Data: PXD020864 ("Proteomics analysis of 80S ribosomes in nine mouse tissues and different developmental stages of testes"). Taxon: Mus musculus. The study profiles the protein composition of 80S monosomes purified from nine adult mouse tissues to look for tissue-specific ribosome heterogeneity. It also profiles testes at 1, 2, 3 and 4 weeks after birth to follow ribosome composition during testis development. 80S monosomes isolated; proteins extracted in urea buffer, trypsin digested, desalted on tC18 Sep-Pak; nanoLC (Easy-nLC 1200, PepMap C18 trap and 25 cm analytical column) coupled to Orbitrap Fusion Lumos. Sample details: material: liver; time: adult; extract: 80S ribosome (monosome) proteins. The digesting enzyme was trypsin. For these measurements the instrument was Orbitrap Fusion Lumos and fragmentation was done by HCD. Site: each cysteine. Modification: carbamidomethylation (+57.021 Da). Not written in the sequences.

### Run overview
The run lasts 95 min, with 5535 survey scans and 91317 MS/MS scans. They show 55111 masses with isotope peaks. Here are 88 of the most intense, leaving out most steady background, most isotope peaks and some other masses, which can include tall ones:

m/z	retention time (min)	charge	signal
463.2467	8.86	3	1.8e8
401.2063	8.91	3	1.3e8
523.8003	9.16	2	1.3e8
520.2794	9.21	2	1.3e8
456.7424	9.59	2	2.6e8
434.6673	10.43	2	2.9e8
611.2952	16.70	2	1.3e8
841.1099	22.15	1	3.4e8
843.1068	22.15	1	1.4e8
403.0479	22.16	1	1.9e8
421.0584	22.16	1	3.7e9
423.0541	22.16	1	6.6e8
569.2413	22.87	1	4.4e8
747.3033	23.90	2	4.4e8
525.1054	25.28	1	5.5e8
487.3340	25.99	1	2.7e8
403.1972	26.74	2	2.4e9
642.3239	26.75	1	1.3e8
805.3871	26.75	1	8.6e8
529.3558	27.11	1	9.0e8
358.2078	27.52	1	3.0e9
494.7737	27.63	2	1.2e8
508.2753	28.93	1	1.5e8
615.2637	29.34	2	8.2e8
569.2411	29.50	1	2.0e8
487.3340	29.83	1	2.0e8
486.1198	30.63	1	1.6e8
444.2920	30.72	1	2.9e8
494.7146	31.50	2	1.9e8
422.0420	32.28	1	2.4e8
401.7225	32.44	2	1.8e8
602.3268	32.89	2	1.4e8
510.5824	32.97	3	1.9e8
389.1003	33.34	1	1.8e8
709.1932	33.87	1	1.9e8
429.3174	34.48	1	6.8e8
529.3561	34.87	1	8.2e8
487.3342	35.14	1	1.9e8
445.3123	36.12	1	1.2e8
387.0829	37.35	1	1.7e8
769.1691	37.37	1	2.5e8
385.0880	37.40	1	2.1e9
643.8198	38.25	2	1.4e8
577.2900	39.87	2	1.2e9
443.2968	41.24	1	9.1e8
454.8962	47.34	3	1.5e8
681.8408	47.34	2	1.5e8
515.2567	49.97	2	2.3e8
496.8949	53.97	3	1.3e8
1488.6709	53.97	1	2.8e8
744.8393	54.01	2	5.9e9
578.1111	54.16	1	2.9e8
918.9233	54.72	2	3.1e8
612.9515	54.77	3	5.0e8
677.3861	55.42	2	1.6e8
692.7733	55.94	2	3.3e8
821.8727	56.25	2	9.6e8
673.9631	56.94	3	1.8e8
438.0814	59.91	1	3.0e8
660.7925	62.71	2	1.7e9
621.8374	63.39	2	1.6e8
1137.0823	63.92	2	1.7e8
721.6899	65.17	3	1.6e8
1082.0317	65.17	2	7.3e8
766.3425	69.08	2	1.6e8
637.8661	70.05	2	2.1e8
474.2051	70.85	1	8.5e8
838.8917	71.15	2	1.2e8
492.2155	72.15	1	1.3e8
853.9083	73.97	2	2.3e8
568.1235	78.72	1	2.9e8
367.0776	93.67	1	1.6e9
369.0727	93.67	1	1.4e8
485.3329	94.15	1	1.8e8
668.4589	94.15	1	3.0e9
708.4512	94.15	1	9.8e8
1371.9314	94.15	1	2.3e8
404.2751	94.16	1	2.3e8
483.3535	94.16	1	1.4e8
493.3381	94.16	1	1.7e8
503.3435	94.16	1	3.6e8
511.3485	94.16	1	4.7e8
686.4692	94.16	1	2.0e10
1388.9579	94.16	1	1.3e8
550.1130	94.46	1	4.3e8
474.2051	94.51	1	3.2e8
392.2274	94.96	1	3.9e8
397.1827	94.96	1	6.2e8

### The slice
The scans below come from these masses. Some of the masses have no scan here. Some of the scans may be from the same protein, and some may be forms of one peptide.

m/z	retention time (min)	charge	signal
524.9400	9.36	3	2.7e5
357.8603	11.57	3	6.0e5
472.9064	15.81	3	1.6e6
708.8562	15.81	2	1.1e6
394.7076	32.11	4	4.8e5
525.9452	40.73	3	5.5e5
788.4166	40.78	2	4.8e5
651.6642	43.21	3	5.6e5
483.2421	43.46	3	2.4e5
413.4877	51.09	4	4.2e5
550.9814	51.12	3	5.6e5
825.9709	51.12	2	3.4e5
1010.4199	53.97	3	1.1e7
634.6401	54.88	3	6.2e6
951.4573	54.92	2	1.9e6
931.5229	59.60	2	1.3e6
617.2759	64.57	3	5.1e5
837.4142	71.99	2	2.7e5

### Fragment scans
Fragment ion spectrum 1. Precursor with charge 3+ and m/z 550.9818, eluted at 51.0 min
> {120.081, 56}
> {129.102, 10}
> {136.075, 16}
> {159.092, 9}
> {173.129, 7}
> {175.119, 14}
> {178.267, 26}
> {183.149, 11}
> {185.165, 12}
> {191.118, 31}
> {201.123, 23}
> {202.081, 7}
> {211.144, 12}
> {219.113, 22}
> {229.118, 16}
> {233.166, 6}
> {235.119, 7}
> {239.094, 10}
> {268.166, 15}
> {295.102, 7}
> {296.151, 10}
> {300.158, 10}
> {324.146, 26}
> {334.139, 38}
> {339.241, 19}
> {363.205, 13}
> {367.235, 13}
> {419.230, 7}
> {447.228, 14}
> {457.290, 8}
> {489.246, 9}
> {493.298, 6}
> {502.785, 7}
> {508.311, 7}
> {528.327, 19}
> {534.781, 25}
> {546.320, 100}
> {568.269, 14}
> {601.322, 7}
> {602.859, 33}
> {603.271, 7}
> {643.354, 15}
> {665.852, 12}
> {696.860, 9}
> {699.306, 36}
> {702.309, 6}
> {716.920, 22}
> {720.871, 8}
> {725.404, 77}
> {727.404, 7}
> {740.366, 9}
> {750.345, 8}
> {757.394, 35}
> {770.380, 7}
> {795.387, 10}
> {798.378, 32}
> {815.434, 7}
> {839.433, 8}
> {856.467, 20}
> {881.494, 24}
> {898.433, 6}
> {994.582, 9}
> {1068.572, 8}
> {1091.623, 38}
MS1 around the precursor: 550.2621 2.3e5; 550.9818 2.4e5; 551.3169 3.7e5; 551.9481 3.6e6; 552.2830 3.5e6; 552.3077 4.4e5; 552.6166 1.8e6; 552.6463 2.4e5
Hits:
  FADILPLGVPHKTSR	secure, 99%
Source protein: Cytochrome P450 (Cyp2d22, Q9JKY7)
Peak annotations: 120.08 = imm F, 175.12 = y1, 183.15 = int(LP-CO), 191.12 = a2, 201.12 = int(DI-CO), 211.14 = int(LP), 219.11 = b2, 229.12 = int(DI), 235.12 = int(PH), 268.17 = int(PLG), 300.16 = int(ADI), 334.14 = b3, 367.24 = int(PLGV), 419.23 = a4, 447.23 = b4, 546.32 = y10++, 602.86 = y11++, 716.92 = y13++, 725.40 = y6, 881.49 = y8, 994.58 = y9, 1091.62 = y10
Apparently also in the isolation window: HWPFMVVNDAGRPK, 3+, precursor 551.95. Ions: 324.15 = b2, 457.29 = y4, 528.33 = y5, 568.27 = b4, 643.35 = y6, 699.31 = b5, 757.39 = y7, 798.38 = b6, 856.47 = y8

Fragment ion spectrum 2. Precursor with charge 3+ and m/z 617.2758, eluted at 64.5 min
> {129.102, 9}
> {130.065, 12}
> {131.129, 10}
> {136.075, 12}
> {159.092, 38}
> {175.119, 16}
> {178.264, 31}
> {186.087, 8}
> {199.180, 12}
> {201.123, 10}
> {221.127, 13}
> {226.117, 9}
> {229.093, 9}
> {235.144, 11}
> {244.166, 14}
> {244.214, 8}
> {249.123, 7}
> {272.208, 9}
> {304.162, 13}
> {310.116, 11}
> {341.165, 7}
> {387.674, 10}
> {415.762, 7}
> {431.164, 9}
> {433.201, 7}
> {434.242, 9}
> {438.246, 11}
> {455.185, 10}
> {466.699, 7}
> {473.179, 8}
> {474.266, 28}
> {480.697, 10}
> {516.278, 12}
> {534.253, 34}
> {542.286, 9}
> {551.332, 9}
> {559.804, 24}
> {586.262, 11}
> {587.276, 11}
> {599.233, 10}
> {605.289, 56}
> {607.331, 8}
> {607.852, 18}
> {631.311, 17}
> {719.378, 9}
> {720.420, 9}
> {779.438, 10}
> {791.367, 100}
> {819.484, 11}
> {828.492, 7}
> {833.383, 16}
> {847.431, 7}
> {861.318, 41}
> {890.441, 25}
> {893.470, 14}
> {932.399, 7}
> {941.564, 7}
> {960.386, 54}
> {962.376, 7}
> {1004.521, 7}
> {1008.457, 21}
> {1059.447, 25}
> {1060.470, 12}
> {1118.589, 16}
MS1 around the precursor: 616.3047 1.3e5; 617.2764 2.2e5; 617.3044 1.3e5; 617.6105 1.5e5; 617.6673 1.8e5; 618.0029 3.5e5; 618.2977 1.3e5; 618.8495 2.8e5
Hits:
  GDHYLCDVVWATEER	secure, 99%
Source protein: Dipeptidyl peptidase 4 (Dpp4, P28843)
Peak annotations: 136.08 = imm Y, 159.09 = imm W, 175.12 = y1, 304.16 = y2, 310.12 = b3, 387.67 = y6-NH3++, 431.16 = b7++, 433.20 = y3, 473.18 = b4, 480.70 = b8++, 534.25 = y4, 586.26 = b5, 587.28 = y5-H2O, 605.29 = y5, 791.37 = y6, 861.32 = b7, 890.44 = y7, 932.40 = a8, 960.39 = b8, 1059.45 = b9

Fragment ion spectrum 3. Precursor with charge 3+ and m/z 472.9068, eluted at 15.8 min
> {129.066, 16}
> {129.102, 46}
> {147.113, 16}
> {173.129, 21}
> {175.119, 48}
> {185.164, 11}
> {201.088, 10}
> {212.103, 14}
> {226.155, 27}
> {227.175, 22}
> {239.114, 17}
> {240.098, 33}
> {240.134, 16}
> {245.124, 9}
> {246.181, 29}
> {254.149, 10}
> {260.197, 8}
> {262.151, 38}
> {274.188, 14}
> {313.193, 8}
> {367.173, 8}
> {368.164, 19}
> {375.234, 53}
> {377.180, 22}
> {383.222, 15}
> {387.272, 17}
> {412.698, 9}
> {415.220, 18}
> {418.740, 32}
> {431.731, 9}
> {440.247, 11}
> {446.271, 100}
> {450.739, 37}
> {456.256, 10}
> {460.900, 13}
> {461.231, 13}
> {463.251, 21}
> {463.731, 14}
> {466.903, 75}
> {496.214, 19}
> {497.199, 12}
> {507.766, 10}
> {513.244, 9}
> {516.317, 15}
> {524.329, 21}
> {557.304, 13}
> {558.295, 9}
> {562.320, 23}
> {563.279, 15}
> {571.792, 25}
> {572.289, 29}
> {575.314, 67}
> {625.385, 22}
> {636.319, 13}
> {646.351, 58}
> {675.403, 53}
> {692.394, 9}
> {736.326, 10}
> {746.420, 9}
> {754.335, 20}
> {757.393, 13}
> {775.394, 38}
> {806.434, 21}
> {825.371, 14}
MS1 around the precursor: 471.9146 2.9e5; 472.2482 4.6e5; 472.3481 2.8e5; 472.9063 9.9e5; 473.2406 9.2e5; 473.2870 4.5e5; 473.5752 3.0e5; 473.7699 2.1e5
Hits:
  QQQEKEAEALSR	secure, 99%
Source protein: Partner of Y14 and mago (Pym1, Q8CHP5)
Peak annotations: 175.12 = y1, 201.09 = int(EA), 239.11 = b2-H2O, 240.10 = b2-NH3, 245.12 = y2-NH3, 262.15 = y2, 367.17 = b3-H2O, 375.23 = y3, 377.18 = b6-H2O++, 412.70 = b7-H2O++, 446.27 = y4, 466.90 = p-H2O+++, 496.21 = b4-H2O, 497.20 = b4-NH3, 507.77 = y9-H2O++, 557.30 = y5-H2O, 571.79 = y10-H2O++, 572.29 = y10-NH3++, 575.31 = y5, 636.32 = y11-NH3++, 646.35 = y6, 754.34 = b6-NH3, 775.39 = y7, 825.37 = b7-NH3

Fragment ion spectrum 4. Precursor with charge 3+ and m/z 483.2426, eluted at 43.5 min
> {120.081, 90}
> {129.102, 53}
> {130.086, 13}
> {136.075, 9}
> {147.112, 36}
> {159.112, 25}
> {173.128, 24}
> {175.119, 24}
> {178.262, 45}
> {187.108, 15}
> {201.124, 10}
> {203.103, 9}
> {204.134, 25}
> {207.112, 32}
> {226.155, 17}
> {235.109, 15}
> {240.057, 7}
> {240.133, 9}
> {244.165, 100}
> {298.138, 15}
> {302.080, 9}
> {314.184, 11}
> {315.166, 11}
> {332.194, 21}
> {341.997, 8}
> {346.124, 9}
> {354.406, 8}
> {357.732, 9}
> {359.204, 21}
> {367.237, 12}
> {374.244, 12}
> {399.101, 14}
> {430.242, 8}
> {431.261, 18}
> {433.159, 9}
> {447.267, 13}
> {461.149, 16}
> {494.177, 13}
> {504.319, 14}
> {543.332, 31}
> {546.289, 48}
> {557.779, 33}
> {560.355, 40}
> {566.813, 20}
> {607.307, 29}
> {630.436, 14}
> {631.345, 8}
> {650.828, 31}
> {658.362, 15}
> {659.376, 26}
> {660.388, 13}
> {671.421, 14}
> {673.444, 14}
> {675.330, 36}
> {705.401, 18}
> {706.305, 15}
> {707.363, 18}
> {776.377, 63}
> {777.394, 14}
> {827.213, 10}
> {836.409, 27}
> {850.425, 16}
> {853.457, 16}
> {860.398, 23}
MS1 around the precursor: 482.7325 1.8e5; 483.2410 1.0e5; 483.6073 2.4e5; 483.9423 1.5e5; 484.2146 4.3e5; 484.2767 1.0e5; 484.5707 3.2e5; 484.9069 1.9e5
Hits:
  FSVSTMHHFGLGK	secure, 99%
Source protein: Cytochrome P450 (Cyp2d22, Q9JKY7)
Peak annotations: 120.08 = imm F, 129.10 = y1-H2O, 130.09 = y1-NH3, 147.11 = y1, 159.11 = y3++, 187.11 = y2-NH3, 204.13 = y2, 207.11 = a2, 235.11 = b2, 374.24 = y4, 557.78 = y10++, 607.31 = y11++, 650.83 = y12++, 658.36 = y6

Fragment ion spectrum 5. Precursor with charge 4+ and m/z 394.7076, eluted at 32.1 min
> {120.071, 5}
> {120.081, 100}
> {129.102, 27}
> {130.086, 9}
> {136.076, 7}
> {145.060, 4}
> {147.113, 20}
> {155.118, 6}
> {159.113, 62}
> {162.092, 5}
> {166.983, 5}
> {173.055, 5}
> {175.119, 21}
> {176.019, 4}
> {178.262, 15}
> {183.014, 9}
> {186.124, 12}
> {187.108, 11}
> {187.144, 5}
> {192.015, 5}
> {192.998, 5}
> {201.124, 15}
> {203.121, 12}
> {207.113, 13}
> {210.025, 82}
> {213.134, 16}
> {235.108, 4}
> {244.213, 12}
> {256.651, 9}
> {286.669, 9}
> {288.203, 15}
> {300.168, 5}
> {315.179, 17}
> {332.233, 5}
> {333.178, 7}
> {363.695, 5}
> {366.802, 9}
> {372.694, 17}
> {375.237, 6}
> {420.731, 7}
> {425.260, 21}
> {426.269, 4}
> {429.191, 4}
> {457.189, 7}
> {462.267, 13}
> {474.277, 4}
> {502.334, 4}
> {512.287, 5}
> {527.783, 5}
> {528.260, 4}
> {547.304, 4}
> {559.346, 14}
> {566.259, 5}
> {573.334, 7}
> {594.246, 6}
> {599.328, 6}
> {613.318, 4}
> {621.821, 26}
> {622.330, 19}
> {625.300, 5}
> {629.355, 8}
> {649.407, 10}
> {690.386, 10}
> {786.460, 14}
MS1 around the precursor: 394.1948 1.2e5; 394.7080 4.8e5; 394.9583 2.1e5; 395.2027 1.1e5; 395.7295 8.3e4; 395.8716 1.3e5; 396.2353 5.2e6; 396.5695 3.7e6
Compared with scan 4, the neutral mass is about 128.10 Da heavier. Recurring here: scan 4's b2 and y1. Shifted by that mass, divided by the ion's charge: that scan's y2 to 332.23 (y3 here), y4 to 502.33 (y5 here), y6 to 786.46 (y7 here), y10++ to 621.82 (y11++ here).
Hits:
  FSVSTMHHFGLGKK	secure, 99%
Source protein: Cytochrome P450 (Cyp2d22, Q9JKY7)
Peak annotations: 120.08 = imm F, 129.10 = y1-H2O, 130.09 = y1-NH3, 147.11 = y1, 207.11 = a2, 235.11 = b2, 332.23 = y3, 457.19 = int(STMH), 462.27 = y8++, 502.33 = y5, 527.78 = y9++, 566.26 = b10++, 613.32 = y11-NH3++, 621.82 = y11++, 649.41 = y6, 786.46 = y7

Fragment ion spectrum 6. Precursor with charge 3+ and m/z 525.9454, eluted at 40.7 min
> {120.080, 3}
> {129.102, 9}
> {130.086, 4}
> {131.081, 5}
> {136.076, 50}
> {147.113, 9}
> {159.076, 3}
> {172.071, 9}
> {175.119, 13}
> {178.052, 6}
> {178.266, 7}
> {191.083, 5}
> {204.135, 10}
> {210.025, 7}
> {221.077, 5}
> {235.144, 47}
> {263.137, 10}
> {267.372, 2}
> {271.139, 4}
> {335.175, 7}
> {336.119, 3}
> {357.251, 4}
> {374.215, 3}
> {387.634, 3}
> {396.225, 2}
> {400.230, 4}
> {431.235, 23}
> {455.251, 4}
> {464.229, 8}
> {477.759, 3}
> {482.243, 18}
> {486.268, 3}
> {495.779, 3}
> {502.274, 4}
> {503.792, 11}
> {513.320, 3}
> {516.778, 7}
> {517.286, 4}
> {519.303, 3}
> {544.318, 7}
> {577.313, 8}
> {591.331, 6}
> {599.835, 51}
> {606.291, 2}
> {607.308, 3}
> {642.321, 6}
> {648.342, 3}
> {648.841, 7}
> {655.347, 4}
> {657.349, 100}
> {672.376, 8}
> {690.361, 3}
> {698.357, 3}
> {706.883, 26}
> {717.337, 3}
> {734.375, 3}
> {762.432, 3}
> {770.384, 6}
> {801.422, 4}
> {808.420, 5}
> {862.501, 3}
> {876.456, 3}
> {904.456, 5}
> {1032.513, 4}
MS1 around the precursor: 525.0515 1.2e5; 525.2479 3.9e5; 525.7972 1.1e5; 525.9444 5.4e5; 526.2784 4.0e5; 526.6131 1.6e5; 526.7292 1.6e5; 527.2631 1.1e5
Hits:
  YVDQRLEQLGAQR	secure, 99%
Source protein: NADPH--cytochrome P450 reductase (Por, P37040)
Peak annotations: 136.08 = imm Y, 175.12 = y1, 235.14 = a2, 263.14 = b2, 374.22 = y3, 431.24 = y4, 544.32 = y5, 591.33 = y10-NH3++, 599.84 = y10++, 648.34 = y11-H2O++, 648.84 = y11-NH3++, 655.35 = y6-NH3, 657.35 = y11++, 672.38 = y6, 706.88 = y12++, 801.42 = y7, 876.46 = a7, 904.46 = b7, 1032.51 = b8

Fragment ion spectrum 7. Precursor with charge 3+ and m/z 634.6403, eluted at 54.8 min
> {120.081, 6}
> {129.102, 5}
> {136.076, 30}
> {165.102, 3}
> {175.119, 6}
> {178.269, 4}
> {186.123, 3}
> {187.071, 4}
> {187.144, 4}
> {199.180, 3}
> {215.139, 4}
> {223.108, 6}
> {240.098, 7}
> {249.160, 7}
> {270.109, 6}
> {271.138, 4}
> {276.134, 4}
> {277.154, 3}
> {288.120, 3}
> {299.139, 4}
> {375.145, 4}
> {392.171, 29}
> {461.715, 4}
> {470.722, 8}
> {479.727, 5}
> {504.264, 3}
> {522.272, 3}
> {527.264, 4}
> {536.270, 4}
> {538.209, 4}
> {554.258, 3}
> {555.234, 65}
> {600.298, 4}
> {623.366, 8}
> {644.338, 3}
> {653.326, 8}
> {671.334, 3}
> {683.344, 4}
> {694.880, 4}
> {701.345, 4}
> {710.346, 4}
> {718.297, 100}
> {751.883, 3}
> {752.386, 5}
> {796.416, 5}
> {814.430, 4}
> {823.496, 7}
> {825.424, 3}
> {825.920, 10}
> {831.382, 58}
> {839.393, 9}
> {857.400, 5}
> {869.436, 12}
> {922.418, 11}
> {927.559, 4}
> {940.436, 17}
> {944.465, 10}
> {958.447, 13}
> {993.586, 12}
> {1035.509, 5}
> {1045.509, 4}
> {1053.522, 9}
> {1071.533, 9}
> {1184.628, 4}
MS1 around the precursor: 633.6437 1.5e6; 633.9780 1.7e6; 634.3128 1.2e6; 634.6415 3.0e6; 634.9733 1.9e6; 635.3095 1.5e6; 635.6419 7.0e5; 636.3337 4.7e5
Hits:
  EQGKEVGETLLYYGCR	secure, 99%
Source protein: NADPH--cytochrome P450 reductase (Por, P37040)
Peak annotations: 136.08 = imm Y, 175.12 = y1, 186.12 = int(GK), 187.07 = int(GE), 187.14 = int(TL-CO), 215.14 = int(TL), 240.10 = b2-H2O, 249.16 = int(LY-CO), 270.11 = int(GET-H2O), 277.15 = int(LY), 288.12 = int(GET), 375.15 = y3-NH3, 392.17 = y3, 470.72 = b9-H2O++, 479.73 = b9++, 527.26 = b10-H2O++, 536.27 = b10++, 538.21 = y4-NH3, 554.26 = b5-H2O, 555.23 = y4, 653.33 = b6-H2O, 671.33 = b6, 710.35 = b7-H2O, 718.30 = y5, 831.38 = y6, 839.39 = b8-H2O, 857.40 = b8, 940.44 = b9-H2O, 944.47 = y7, 958.45 = b9, 1045.51 = y8, 1053.52 = b10-H2O, 1071.53 = b10

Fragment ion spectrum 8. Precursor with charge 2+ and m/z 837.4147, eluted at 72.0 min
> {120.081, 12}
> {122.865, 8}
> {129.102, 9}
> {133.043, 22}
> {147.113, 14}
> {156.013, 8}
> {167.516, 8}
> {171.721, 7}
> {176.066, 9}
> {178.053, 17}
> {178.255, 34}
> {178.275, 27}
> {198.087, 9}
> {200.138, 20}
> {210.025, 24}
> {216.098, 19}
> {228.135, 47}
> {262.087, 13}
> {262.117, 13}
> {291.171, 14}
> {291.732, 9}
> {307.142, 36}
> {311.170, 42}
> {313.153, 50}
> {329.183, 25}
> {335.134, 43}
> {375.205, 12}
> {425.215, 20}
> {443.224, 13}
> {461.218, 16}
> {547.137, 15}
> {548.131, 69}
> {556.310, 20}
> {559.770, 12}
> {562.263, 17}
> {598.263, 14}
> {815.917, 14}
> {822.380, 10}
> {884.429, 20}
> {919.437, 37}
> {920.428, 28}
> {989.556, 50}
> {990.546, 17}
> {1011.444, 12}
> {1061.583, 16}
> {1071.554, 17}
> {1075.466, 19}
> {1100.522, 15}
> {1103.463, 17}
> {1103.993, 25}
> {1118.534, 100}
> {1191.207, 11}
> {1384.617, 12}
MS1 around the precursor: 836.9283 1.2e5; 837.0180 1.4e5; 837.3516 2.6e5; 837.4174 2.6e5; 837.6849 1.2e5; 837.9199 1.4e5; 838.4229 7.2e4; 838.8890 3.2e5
Hits:
  [+43.0058]-ALTNLPHTDFTLCK	probable, 90%
Source protein: Eukaryotic translation initiation factor 3 subunit K (Eif3k, Q9DBZ5)
Peak annotations: 120.08 = imm F, 129.10 = y1-H2O, 133.04 = imm C(cam), 147.11 = y1, 200.14 = a2, 228.14 = b2, 307.14 = y2, 311.17 = b3-H2O, 329.18 = b3, 425.22 = b4-H2O, 443.22 = b4, 556.31 = b5, 559.77 = y9++, 598.26 = int(PHTDF), 884.43 = y7, 1100.52 = y9-H2O, 1118.53 = y9

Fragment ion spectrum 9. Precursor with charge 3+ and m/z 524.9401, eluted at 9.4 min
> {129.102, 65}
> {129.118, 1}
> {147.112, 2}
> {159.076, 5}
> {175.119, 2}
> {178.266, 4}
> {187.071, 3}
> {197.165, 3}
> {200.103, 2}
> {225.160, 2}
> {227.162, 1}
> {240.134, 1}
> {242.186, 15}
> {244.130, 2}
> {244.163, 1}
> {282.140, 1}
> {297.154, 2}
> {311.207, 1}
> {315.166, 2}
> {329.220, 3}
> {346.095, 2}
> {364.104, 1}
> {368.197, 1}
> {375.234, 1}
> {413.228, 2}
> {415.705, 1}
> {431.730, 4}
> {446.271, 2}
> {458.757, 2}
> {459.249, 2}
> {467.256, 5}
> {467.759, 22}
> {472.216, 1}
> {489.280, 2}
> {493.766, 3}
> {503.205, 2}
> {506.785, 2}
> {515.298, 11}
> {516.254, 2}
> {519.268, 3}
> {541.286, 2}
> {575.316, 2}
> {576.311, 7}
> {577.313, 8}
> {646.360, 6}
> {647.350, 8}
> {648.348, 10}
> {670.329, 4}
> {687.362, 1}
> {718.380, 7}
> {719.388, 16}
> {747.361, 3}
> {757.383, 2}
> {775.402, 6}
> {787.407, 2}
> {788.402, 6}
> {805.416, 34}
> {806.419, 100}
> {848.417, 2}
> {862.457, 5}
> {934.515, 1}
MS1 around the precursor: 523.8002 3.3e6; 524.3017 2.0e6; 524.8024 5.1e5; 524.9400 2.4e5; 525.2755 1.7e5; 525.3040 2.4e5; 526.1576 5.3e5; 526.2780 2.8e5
Compared with scan 3, this peptide measures about 156.10 Da heavier. The peaks in common include scan 3's y1, y3, y4, y5, y6 and y7.
Hits:
  RQQQEKEAEALSR	probable, 90%
Source protein: Partner of Y14 and mago (Pym1, Q8CHP5)
Peak annotations: 175.12 = y1, 315.17 = y6-NH3++, 375.23 = y3, 413.23 = b3, 446.27 = y4, 519.27 = p-NH3+++, 541.29 = b4, 575.32 = y5, 646.36 = y6, 670.33 = b5, 757.38 = y7-H2O, 775.40 = y7
Apparently also in the isolation window: LKSAASLNSR, 2+, precursor 523.80. Ions: 242.19 = b2, 329.22 = b3, 489.28 = y4, 576.31 = y5, 647.35 = y6, 805.42 = y8

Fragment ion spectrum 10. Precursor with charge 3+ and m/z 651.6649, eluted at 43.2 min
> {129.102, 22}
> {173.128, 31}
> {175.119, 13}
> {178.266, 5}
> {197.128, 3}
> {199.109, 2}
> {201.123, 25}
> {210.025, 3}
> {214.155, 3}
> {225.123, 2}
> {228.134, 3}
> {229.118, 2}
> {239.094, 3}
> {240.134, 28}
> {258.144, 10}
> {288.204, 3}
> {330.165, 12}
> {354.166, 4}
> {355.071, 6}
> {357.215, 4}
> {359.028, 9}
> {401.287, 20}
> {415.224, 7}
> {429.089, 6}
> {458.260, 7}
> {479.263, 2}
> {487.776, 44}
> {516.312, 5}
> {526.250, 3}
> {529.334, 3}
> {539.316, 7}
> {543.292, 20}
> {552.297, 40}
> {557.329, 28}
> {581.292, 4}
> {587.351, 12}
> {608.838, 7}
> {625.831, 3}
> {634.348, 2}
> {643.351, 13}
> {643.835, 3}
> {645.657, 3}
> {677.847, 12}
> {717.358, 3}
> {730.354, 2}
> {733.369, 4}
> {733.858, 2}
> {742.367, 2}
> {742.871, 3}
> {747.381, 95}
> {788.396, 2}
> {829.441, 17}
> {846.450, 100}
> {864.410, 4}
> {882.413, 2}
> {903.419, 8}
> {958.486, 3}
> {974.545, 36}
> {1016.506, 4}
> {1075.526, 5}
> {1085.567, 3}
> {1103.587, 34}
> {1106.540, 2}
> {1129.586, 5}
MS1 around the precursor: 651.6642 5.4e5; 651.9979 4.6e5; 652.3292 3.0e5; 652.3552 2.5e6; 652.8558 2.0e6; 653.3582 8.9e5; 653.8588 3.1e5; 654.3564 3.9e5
Hits:
  QLEVEPEGLEPEAEKQK	probable, 90%
Source protein: Lon protease homolog, mitochondrial (Lonp1, Q8CGK3)
Peak annotations: 129.10 = y1-H2O, 214.16 = a2, 225.12 = b2-NH3, 258.14 = y2-NH3, 354.17 = b3-NH3, 415.22 = y7++, 581.29 = b5-H2O, 645.66 = p-H2O+++, 677.85 = y12++, 733.37 = y13-H2O++, 733.86 = y13-NH3++, 742.37 = y13++, 742.87 = y13++ M+1, 829.44 = y7, 864.41 = b8-H2O, 882.41 = b8, 958.49 = y8, 1106.54 = b10-H2O
Apparently also in the isolation window: SLEKVCADLIR, 2+, precursor 652.35. Ions: 175.12 = y1, 201.12 = b2, 288.20 = y2, 330.17 = b3, 401.29 = y3, 458.26 = b4, 516.31 = y4, 557.33 = b5, 587.35 = y5, 717.36 = b6, 747.38 = y6, 788.40 = b7, 846.45 = y7, 903.42 = b8, 974.55 = y8, 1016.51 = b9, 1103.59 = y9, 1129.59 = b10

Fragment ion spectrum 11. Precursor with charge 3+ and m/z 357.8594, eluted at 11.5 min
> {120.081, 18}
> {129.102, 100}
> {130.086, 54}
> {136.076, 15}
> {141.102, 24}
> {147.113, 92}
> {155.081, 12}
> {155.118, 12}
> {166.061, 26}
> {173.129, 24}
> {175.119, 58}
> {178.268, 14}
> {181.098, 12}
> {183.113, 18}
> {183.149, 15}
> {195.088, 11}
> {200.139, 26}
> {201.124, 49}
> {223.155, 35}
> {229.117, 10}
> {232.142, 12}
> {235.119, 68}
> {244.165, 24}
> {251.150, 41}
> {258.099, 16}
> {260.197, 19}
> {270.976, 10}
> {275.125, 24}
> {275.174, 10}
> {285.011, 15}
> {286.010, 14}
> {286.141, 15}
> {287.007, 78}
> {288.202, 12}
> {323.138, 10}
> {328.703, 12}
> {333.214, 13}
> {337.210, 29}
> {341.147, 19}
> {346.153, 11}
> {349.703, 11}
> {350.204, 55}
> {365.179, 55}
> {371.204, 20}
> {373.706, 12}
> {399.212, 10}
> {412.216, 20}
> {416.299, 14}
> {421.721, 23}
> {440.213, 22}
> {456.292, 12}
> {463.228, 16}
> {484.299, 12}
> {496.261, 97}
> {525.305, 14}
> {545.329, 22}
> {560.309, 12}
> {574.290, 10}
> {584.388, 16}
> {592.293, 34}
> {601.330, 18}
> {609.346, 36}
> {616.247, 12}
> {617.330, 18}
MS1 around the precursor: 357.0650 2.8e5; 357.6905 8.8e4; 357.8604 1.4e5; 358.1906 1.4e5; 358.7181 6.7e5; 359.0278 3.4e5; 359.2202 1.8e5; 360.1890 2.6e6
Hits:
  VEPHLPSHR	secure, 99%
Source protein: Dipeptidyl peptidase 4 (Dpp4, P28843)
Peak annotations: 175.12 = y1, 201.12 = a2, 229.12 = b2, 373.71 = y6++, 399.21 = y3, 463.23 = b4, 496.26 = y4, 609.35 = y5

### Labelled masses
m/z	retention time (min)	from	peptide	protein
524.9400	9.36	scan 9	RQQQEKEAEALSR	Pym1
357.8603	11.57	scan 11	VEPHLPSHR	Dpp4
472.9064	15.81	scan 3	QQQEKEAEALSR	Pym1
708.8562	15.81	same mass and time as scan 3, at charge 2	QQQEKEAEALSR	Pym1
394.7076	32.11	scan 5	FSVSTMHHFGLGKK	Cyp2d22
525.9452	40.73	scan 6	YVDQRLEQLGAQR	Por
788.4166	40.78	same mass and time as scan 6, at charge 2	YVDQRLEQLGAQR	Por
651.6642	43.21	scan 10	QLEVEPEGLEPEAEKQK	Lonp1
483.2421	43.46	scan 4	FSVSTMHHFGLGK	Cyp2d22
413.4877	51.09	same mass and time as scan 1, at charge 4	FADILPLGVPHKTSR	Cyp2d22
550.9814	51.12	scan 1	FADILPLGVPHKTSR	Cyp2d22
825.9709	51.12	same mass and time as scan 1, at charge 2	FADILPLGVPHKTSR	Cyp2d22
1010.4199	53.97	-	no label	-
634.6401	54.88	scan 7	EQGKEVGETLLYYGCR	Por
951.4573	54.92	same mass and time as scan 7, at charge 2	EQGKEVGETLLYYGCR	Por
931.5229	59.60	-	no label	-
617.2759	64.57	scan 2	GDHYLCDVVWATEER	Dpp4
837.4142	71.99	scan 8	[+43.0058]-ALTNLPHTDFTLCK	Eif3k

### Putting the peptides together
- Scans 1, 4 and 5: 3 peptides of Cytochrome P450 (Cyp2d22, Q9JKY7). These scans cover residues 137-150 and 369-383 of its 500 residues.
- Scans 2 and 11: 2 peptides of Dipeptidyl peptidase 4 (Dpp4, P28843). These scans cover residues 170-178 and 290-304 of its 760 residues.
- Scans 3 and 9: 2 peptides of Partner of Y14 and mago (Pym1, Q8CHP5). These scans cover residues 98-110 of its 203 residues.
- Scans 6 and 7: 2 peptides of NADPH--cytochrome P450 reductase (Por, P37040). These scans cover residues 187-199 and 552-567 of its 678 residues.